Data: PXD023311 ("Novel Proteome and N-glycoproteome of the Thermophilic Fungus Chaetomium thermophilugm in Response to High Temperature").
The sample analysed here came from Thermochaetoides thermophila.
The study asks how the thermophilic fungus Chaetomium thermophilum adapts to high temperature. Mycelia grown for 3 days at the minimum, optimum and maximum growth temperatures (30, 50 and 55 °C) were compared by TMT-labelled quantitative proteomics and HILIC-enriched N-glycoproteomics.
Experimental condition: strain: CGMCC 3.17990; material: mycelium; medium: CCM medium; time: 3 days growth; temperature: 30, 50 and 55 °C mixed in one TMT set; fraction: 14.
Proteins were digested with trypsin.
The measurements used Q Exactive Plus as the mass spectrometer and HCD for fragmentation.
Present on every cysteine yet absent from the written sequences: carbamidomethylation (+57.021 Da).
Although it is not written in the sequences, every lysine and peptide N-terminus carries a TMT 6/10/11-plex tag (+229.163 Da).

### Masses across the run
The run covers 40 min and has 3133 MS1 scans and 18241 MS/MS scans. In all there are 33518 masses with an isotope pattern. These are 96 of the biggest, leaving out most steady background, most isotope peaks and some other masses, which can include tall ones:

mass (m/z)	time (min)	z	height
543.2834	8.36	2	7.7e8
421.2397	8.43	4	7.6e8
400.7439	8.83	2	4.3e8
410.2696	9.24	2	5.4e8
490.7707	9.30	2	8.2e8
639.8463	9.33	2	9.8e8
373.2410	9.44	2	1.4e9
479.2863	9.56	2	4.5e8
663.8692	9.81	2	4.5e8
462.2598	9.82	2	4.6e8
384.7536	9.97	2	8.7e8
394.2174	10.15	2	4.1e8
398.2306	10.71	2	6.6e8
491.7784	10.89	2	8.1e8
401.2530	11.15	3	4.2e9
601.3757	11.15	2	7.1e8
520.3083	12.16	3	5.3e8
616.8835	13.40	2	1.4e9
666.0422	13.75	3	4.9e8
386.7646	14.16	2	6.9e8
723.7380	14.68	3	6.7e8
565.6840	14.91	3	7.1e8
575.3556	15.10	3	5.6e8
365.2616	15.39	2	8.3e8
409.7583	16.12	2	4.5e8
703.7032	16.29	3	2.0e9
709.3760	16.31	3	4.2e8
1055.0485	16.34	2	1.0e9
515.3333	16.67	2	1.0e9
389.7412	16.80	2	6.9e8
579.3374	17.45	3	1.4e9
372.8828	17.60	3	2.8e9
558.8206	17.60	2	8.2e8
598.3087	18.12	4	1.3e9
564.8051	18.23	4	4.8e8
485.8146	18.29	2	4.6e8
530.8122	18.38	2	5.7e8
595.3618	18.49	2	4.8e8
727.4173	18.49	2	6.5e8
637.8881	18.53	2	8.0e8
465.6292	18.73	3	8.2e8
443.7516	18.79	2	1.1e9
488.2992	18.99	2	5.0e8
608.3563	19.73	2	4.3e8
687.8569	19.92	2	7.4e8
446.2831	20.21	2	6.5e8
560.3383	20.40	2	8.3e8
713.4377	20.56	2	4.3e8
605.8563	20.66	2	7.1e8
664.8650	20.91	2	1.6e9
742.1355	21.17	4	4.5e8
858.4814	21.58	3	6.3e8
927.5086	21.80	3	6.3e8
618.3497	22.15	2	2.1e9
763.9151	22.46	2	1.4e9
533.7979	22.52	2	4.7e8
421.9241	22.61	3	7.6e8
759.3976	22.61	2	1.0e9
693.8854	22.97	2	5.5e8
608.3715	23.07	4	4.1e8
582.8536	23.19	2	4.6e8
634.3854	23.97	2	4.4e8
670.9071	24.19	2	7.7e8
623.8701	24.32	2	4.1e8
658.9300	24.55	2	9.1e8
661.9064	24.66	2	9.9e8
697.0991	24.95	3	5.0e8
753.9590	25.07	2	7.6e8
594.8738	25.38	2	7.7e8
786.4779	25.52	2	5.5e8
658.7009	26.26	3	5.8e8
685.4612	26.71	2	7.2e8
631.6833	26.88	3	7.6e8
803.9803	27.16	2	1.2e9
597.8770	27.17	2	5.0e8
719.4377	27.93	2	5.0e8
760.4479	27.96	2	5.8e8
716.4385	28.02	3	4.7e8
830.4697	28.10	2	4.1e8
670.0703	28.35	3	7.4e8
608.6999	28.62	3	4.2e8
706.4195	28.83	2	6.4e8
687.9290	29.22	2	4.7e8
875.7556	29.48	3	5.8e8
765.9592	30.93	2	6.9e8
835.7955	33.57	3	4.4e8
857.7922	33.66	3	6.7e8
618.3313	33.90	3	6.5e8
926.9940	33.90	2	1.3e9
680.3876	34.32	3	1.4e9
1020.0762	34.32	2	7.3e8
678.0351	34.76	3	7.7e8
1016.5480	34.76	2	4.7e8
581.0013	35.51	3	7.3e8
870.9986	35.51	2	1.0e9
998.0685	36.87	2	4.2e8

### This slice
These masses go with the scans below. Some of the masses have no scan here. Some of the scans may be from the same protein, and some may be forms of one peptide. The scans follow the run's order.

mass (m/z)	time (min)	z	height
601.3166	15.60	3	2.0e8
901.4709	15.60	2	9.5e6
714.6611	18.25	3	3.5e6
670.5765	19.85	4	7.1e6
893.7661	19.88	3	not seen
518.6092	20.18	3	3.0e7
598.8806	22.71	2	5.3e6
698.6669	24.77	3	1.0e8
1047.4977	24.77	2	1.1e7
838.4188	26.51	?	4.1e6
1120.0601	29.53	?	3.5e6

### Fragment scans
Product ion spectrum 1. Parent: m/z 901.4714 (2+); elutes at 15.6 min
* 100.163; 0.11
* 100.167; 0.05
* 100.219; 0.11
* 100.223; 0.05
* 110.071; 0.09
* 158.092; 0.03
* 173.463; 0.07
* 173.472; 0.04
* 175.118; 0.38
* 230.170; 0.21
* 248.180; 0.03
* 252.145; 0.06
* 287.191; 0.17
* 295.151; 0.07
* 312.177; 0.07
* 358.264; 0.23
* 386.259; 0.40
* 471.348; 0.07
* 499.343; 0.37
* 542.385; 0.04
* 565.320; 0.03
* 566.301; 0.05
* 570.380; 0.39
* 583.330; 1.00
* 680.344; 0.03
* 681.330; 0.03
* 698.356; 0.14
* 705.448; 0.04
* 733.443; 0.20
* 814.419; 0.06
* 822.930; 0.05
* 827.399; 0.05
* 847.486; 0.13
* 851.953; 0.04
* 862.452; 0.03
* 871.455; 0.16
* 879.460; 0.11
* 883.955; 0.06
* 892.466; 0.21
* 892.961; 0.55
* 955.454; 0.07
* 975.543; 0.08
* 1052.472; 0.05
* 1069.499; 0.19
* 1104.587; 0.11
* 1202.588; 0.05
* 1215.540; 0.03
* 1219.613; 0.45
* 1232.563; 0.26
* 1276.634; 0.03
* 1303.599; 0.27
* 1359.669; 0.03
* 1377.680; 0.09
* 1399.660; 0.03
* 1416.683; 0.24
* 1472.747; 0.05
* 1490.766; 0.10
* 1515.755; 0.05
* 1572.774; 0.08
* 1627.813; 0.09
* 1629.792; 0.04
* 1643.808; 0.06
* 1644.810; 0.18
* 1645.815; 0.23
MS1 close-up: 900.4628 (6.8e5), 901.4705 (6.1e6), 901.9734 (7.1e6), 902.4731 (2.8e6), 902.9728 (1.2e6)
First choice: GVLAYNQEDGTLHR - 0.99
Protein: Succinate dehydrogenase [ubiquinone] flavoprotein subunit, mitochondrial (CTHT_0057970, G0SCP6, Chaetomium thermophilum)
Identified fragments: 175.118 is y1 | 312.177 is y2 | 583.330 is y5 | 698.356 is y6 | 827.399 is y7 | 955.454 is y8 | 1069.499 is y9 | 1232.563 is y10 | 1303.599 is y11 | 1416.683 is y12 | 1515.755 is y13 | 287.191 is b1 | 386.259 is b2 | 499.343 is b3 | 570.380 is b4 | 733.443 is b5 | 847.486 is b6 | 975.543 is b7 | 1104.587 is b8 | 1219.613 is b9 | 1276.634 is b10 | 1377.680 is b11 | 1490.766 is b12 | 1627.813 is b13 | 814.419 is b13^2 | 158.092 is y1-17 | 295.151 is y2-17 | 565.320 is y5-18 | 566.301 is y5-17 | 680.344 is y6-18 | 681.330 is y6-17 | 1052.472 is y9-17 | 1215.540 is y10-17 | 1399.660 is y12-17 | 1202.588 is b9-17 | 1359.669 is b11-18 | 1472.747 is b12-18 | 358.264 is a2 | 471.348 is a3 | 542.385 is a4 | 705.448 is a5 | 892.466 is precursor-18^2 | 892.961 is precursor-17^2 | 110.071 is imm. H | 230.170 is cleaved tag

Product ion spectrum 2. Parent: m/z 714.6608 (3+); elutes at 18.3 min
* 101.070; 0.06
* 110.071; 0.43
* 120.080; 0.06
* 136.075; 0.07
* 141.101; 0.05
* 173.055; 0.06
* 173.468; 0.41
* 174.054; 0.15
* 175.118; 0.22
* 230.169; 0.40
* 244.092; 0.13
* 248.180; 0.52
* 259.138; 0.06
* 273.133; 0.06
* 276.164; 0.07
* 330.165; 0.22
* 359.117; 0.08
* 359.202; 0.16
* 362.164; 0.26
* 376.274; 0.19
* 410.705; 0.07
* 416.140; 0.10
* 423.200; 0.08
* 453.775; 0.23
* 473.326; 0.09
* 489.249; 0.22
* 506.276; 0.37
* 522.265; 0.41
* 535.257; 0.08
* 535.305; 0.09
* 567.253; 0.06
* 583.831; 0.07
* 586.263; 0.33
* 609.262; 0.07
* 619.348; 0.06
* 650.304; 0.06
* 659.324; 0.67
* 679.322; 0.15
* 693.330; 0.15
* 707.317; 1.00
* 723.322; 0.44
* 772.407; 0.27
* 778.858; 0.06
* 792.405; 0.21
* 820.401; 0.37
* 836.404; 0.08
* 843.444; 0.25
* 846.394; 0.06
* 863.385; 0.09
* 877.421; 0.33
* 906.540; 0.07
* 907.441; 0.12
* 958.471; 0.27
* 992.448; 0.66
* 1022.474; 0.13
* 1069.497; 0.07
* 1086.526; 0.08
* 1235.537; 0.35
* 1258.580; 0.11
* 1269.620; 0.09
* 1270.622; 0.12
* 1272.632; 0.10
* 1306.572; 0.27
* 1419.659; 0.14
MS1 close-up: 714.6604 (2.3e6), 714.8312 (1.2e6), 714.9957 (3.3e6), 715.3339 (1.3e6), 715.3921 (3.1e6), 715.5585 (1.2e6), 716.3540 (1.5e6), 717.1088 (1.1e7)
First choice: GSDW(diox)LGDQDAIHYM(ox)TR - 0.90
Protein: Succinate dehydrogenase [ubiquinone] flavoprotein subunit, mitochondrial (CTHT_0057970, G0SCP6, Chaetomium thermophilum)
Identified fragments: 175.118 is y1 | 276.164 is y2 | 423.200 is y3 | 586.263 is y4 | 723.322 is y5 | 362.164 is y5^2 | 836.404 is y6 | 907.441 is y7 | 1022.474 is y8 | 489.249 is b3 | 707.317 is b4 | 820.401 is b5 | 877.421 is b6 | 992.448 is b7 | 1235.537 is b9 | 1306.572 is b10 | 1419.659 is b11 | 778.858 is b12^2 | 259.138 is y2-17 | 359.202 is y3-64 | 522.265 is y4-64 | 659.324 is y5-64 | 330.165 is y5-64^2 | 772.407 is y6-64 | 843.444 is y7-64 | 958.471 is y8-64 | 1086.526 is y9-64 | 567.253 is y9-17^2 | 1258.580 is y11-64 | 679.322 is a4 | 792.405 is a5 | 693.330 is precursor-64^3 | 173.055 is int(GD) | 244.092 is int(DQ) | 359.117 is int(DQD) | 416.140 is int(GDQD) | 101.070 is imm. Q | 110.071 is imm. H | 136.075 is imm. Y | 230.169 is cleaved tag

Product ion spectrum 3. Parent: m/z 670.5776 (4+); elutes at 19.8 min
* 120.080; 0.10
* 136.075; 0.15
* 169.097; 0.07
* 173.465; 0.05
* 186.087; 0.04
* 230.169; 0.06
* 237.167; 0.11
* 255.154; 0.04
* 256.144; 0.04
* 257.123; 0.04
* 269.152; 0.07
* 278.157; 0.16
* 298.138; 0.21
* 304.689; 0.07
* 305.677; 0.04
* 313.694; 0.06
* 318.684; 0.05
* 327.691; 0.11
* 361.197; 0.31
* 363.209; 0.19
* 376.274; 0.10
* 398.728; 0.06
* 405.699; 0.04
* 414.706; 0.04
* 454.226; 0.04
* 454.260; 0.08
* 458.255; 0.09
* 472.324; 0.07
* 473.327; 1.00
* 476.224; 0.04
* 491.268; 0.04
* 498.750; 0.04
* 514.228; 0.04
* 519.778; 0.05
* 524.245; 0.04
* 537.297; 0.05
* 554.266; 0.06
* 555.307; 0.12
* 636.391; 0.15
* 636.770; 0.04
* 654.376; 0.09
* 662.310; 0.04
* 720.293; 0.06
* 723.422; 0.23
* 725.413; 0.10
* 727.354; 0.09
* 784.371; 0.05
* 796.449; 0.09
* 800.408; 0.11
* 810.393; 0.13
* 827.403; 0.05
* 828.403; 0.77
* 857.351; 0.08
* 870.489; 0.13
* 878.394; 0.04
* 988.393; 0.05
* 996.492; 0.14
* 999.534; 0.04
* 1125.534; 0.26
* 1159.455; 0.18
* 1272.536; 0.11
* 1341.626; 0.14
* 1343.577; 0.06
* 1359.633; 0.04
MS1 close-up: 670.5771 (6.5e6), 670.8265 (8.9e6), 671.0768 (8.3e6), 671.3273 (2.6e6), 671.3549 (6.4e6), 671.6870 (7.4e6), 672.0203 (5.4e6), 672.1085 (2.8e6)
First choice: SHTVAAQGGINAALGNMHEDDWR - 0.99
Protein: Succinate dehydrogenase [ubiquinone] flavoprotein subunit, mitochondrial (CTHT_0057970, G0SCP6, Chaetomium thermophilum)
Identified fragments: 361.197 is y2 | 476.224 is y3 | 720.293 is y5 | 857.351 is y6 | 988.393 is y7 | 1159.455 is y9 | 1272.536 is y10 | 636.770 is y10^2 | 1343.577 is y11 | 878.394 is y16^2 | 454.260 is b2 | 555.307 is b3 | 278.157 is b3^2 | 654.376 is b4 | 327.691 is b4^2 | 725.413 is b5 | 363.209 is b5^2 | 796.449 is b6 | 398.728 is b6^2 | 491.268 is b8^2 | 519.778 is b9^2 | 537.297 is b3-18 | 269.152 is b3-18^2 | 318.684 is b4-18^2 | 257.123 is int(AQG) | 230.169 is cleaved tag

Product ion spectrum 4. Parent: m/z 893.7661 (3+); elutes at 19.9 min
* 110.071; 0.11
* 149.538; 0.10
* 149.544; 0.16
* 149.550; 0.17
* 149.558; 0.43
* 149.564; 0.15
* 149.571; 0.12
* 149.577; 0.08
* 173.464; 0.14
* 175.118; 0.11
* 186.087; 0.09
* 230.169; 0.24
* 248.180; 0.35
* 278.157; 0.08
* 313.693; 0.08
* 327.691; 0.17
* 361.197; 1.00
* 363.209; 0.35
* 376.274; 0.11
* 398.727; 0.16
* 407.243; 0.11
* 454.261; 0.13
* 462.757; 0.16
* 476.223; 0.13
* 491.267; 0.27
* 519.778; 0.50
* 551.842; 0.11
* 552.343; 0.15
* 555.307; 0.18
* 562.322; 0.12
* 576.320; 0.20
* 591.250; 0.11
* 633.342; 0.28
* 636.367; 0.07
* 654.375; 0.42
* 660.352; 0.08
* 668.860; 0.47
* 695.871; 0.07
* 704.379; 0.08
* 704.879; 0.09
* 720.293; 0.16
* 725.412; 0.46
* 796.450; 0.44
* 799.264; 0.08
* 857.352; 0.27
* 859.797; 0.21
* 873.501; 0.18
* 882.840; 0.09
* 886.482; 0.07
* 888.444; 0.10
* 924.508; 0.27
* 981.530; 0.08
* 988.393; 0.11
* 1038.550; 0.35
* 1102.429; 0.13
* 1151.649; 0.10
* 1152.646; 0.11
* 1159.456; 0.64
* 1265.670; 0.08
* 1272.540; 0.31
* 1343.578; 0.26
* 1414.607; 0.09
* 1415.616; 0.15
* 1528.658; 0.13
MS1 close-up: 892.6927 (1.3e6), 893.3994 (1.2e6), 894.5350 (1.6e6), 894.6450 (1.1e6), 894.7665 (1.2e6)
Same neutral mass as scan 3, in a different charge state and at about the same time. The peaks in common include scan 3's y2, y3, y5, y6, y7, y9, y10 and y11.
First choice: SHTVAAQGGINAALGNMHEDDWR - 0.99
Protein: Succinate dehydrogenase [ubiquinone] flavoprotein subunit, mitochondrial (CTHT_0057970, G0SCP6, Chaetomium thermophilum)
Identified fragments: 175.118 is y1 | 361.197 is y2 | 476.223 is y3 | 591.250 is y4 | 720.293 is y5 | 857.352 is y6 | 988.393 is y7 | 1102.429 is y8 | 1159.456 is y9 | 1272.540 is y10 | 1343.578 is y11 | 1414.607 is y12 | 1528.658 is y13 | 454.261 is b2 | 555.307 is b3 | 278.157 is b3^2 | 654.375 is b4 | 327.691 is b4^2 | 725.412 is b5 | 363.209 is b5^2 | 796.450 is b6 | 398.727 is b6^2 | 924.508 is b7 | 462.757 is b7^2 | 981.530 is b8 | 491.267 is b8^2 | 1038.550 is b9 | 519.778 is b9^2 | 576.320 is b10^2 | 1265.670 is b11 | 633.342 is b11^2 | 668.860 is b12^2 | 704.379 is b13^2 | 636.367 is b4-18 | 660.352 is b12-17^2 | 695.871 is b13-17^2 | 186.087 is int(QG) | 110.071 is imm. H | 230.169 is cleaved tag | 704.879 is b13^2 M+1 | 1415.616 is y12 M+1

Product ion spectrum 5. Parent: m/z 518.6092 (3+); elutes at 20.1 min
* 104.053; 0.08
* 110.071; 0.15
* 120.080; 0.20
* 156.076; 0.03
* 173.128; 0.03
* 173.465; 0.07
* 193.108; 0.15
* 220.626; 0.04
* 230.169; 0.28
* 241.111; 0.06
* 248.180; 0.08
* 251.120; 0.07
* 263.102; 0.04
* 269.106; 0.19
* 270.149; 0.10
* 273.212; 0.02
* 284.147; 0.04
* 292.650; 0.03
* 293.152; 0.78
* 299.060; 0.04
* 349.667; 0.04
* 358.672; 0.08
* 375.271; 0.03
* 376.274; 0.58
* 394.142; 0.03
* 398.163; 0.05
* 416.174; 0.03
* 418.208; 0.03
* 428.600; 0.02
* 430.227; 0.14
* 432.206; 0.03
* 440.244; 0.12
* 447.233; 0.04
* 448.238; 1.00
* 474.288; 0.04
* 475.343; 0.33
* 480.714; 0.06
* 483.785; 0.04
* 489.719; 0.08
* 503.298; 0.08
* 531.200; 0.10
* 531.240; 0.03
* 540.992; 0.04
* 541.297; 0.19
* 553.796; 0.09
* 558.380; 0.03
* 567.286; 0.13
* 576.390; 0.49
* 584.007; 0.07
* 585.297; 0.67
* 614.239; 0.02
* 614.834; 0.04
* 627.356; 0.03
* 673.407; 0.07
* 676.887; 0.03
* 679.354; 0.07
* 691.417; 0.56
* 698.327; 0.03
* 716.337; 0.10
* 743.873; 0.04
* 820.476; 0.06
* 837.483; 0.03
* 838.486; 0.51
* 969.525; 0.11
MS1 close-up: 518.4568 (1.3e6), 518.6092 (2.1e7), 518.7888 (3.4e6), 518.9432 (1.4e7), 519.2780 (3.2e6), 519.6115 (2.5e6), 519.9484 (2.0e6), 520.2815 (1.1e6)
First choice: W(diox)HMFDTVK - 0.90
Protein: Succinate dehydrogenase [ubiquinone] flavoprotein subunit, mitochondrial (CTHT_0057970, G0SCP6, Chaetomium thermophilum)
Identified fragments: 376.274 is y1 | 475.343 is y2 | 576.390 is y3 | 691.417 is y4 | 838.486 is y5 | 969.525 is y6 | 553.796 is y7^2 | 448.238 is b1 | 585.297 is b2 | 293.152 is b2^2 | 716.337 is b3 | 358.672 is b3^2 | 432.206 is b4^2 | 489.719 is b5^2 | 558.380 is y3-18 | 673.407 is y4-18 | 820.476 is y5-18 | 567.286 is b2-18 | 284.147 is b2-18^2 | 698.327 is b3-18 | 349.667 is b3-18^2 | 480.714 is b5-18^2 | 531.240 is b6-18^2 | 241.111 is int(HM-28) | 263.102 is int(FD) | 269.106 is int(HM) | 394.142 is int(MFD) | 416.174 is int(HMF) | 531.200 is int(HMFD) | 104.053 is imm. M | 110.071 is imm. H | 120.080 is imm. F | 230.169 is cleaved tag

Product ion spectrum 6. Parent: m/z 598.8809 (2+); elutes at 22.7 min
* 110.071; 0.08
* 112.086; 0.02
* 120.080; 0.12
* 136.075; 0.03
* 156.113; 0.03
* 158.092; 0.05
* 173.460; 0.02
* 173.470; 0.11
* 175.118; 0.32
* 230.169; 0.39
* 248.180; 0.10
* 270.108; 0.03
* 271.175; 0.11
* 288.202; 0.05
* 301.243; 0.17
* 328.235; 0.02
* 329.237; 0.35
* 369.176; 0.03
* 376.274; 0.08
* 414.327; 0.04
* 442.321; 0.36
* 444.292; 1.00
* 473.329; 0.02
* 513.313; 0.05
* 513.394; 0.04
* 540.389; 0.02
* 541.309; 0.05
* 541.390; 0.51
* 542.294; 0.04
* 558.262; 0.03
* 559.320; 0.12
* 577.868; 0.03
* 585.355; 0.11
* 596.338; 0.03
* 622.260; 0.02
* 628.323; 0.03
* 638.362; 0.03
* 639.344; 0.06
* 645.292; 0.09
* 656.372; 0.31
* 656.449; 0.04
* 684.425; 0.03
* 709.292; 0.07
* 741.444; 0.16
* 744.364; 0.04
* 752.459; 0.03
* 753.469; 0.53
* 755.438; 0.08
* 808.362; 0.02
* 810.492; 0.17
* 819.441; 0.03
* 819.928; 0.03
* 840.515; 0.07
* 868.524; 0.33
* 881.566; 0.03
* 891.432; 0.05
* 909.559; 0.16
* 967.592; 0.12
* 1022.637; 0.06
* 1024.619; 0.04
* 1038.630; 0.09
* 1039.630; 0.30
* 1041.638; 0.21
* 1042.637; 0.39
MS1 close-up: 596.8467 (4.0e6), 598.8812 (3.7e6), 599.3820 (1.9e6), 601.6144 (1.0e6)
First choice: VIVPN(deam)GVLR - 0.99
Protein: Succinate dehydrogenase [ubiquinone] flavoprotein subunit, mitochondrial (CTHT_0057970, G0SCP6, Chaetomium thermophilum)
Identified fragments: 175.118 is y1 | 288.202 is y2 | 444.292 is y4 | 559.320 is y5 | 656.372 is y6 | 755.438 is y7 | 868.524 is y8 | 329.237 is b1 | 442.321 is b2 | 541.390 is b3 | 753.469 is b5 | 810.492 is b6 | 909.559 is b7 | 1022.637 is b8 | 158.092 is y1-17 | 271.175 is y2-17 | 542.294 is y5-17 | 639.344 is y6-17 | 301.243 is a1 | 414.327 is a2 | 513.394 is a3 | 881.566 is a7 | 270.108 is int(PN(deam)G) | 369.176 is int(VPN(deam)G) | 112.086 is imm. R-17 | 230.169 is cleaved tag

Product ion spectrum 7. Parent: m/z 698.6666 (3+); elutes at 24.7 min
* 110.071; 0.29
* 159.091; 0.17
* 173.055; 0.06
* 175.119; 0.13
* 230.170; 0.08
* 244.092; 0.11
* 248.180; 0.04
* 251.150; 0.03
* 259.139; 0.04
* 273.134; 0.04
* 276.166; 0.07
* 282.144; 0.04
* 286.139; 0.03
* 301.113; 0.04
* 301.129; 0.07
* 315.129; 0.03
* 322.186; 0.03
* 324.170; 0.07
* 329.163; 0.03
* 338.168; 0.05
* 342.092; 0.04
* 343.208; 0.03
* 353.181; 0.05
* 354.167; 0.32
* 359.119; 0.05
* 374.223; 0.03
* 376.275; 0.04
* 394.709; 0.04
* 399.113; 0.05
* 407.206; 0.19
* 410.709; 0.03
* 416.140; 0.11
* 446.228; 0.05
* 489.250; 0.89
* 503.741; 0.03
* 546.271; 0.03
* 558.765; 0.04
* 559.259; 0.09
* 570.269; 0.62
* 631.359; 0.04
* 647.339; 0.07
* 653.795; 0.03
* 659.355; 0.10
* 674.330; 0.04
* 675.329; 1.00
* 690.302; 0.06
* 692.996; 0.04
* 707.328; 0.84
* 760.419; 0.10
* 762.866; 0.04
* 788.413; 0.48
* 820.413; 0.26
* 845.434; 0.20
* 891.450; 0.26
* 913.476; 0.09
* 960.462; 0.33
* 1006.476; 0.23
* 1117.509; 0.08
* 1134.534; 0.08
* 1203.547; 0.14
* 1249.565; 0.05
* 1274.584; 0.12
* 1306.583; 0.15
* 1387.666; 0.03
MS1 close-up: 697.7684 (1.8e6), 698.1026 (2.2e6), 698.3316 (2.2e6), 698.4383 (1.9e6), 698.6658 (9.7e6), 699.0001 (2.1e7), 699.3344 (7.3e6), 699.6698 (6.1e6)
Relative to scan 2, this peptide measures about 47.98 Da lighter. Shared peaks include scan 2's b3, y1 and y2.
First choice: GSDWLGDQDAIHYMTR - 0.99
Protein: Succinate dehydrogenase [ubiquinone] flavoprotein subunit, mitochondrial (CTHT_0057970, G0SCP6, Chaetomium thermophilum)
Identified fragments: 175.119 is y1 | 276.166 is y2 | 407.206 is y3 | 570.269 is y4 | 707.328 is y5 | 354.167 is y5^2 | 820.413 is y6 | 410.709 is y6^2 | 891.450 is y7 | 446.228 is y7^2 | 1006.476 is y8 | 503.741 is y8^2 | 1134.534 is y9 | 1249.565 is y10 | 1306.583 is y11 | 653.795 is y11^2 | 374.223 is b2 | 489.250 is b3 | 675.329 is b4 | 788.413 is b5 | 845.434 is b6 | 960.462 is b7 | 1203.547 is b9 | 1274.584 is b10 | 1387.666 is b11 | 762.866 is b12^2 | 259.139 is y2-17 | 690.302 is y5-17 | 1117.509 is y9-17 | 558.765 is y9-18^2 | 559.259 is y9-17^2 | 760.419 is a5 | 692.996 is precursor-17^3 | 173.055 is int(GD) | 244.092 is int(DQ) | 251.150 is int(IH) | 273.134 is int(HY-28) | 286.139 is int(LGD) | 301.113 is int(GDQ) | 301.129 is int(HY) | 315.129 is int(QDA) | 322.186 is int(AIH) | 359.119 is int(DQD) | 416.140 is int(GDQD) | 110.071 is imm. H | 159.091 is imm. W | 230.170 is cleaved tag

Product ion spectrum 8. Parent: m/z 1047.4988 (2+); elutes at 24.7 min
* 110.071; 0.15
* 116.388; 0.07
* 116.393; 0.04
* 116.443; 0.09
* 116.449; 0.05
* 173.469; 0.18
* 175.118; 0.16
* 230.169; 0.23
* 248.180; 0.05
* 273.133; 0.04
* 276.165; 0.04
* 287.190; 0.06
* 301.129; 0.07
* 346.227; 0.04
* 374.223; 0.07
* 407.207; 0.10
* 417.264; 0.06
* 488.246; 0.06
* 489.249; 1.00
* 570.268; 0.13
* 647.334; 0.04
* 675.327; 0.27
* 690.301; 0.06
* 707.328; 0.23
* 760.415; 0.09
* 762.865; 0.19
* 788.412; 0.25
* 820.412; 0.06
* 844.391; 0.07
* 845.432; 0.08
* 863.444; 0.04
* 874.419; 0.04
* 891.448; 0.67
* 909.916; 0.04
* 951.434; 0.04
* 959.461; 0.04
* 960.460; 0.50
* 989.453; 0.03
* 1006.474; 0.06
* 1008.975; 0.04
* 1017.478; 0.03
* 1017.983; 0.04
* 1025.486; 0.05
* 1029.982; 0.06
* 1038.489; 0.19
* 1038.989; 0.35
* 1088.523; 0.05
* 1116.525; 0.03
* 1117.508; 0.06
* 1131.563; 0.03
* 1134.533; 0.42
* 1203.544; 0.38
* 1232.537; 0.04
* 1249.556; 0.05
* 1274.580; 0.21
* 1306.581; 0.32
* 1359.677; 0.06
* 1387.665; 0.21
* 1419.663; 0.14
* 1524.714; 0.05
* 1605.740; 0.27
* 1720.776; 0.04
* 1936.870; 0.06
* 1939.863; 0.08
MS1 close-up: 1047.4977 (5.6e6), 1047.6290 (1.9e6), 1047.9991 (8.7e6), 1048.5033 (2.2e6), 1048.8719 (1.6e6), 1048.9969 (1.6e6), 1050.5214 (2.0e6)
Same neutral mass as scan 7, at another charge and at about the same time. Recurring here: scan 7's y4, y5, y6, y7, y8, y9, y10 and y11.
First choice: GSDWLGDQDAIHYMTR - 0.99
Protein: Succinate dehydrogenase [ubiquinone] flavoprotein subunit, mitochondrial (CTHT_0057970, G0SCP6, Chaetomium thermophilum)
Identified fragments: 175.118 is y1 | 276.165 is y2 | 407.207 is y3 | 570.268 is y4 | 707.328 is y5 | 820.412 is y6 | 891.448 is y7 | 1006.474 is y8 | 1134.533 is y9 | 1249.556 is y10 | 1306.581 is y11 | 1419.663 is y12 | 1605.740 is y13 | 1720.776 is y14 | 287.190 is b1 | 374.223 is b2 | 489.249 is b3 | 675.327 is b4 | 788.412 is b5 | 845.432 is b6 | 960.460 is b7 | 1088.523 is b8 | 1203.544 is b9 | 1274.580 is b10 | 1387.665 is b11 | 1524.714 is b12 | 762.865 is b12^2 | 844.391 is b13^2 | 909.916 is b14^2 | 690.301 is y5-17 | 874.419 is y7-17 | 989.453 is y8-17 | 1116.525 is y9-18 | 1117.508 is y9-17 | 1232.537 is y10-17 | 951.434 is b15-18^2 | 346.227 is a2 | 647.334 is a4 | 760.415 is a5 | 1359.677 is a11 | 1038.489 is precursor-18^2 | 1038.989 is precursor-17^2 | 273.133 is int(HY-28) | 301.129 is int(HY) | 110.071 is imm. H | 230.169 is cleaved tag

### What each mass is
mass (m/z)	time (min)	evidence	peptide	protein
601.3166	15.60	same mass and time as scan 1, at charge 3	GVLAYNQEDGTLHR	Succinate dehydrogenase [ubiquinone] flavoprotein subunit, mitochondrial (G0SCP6)
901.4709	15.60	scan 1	GVLAYNQEDGTLHR	Succinate dehydrogenase [ubiquinone] flavoprotein subunit, mitochondrial (G0SCP6)
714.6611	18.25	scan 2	GSDW(diox)LGDQDAIHYM(ox)TR	Succinate dehydrogenase [ubiquinone] flavoprotein subunit, mitochondrial (G0SCP6)
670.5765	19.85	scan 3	SHTVAAQGGINAALGNMHEDDWR	Succinate dehydrogenase [ubiquinone] flavoprotein subunit, mitochondrial (G0SCP6)
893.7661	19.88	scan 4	SHTVAAQGGINAALGNMHEDDWR	Succinate dehydrogenase [ubiquinone] flavoprotein subunit, mitochondrial (G0SCP6)
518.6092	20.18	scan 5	W(diox)HMFDTVK	Succinate dehydrogenase [ubiquinone] flavoprotein subunit, mitochondrial (G0SCP6)
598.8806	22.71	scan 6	VIVPN(deam)GVLR	Succinate dehydrogenase [ubiquinone] flavoprotein subunit, mitochondrial (G0SCP6)
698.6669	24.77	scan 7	GSDWLGDQDAIHYMTR	Succinate dehydrogenase [ubiquinone] flavoprotein subunit, mitochondrial (G0SCP6)
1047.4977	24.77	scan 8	GSDWLGDQDAIHYMTR	Succinate dehydrogenase [ubiquinone] flavoprotein subunit, mitochondrial (G0SCP6)
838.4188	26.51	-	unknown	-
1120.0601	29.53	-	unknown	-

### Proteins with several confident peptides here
- Scans 1, 2, 3, 4, 5, 6, 7 and 8: 5 peptides of Succinate dehydrogenase [ubiquinone] flavoprotein subunit, mitochondrial (CTHT_0057970, G0SCP6, Chaetomium thermophilum). These scans cover residues 36-44, 99-145 and 234-247 of its 649 residues.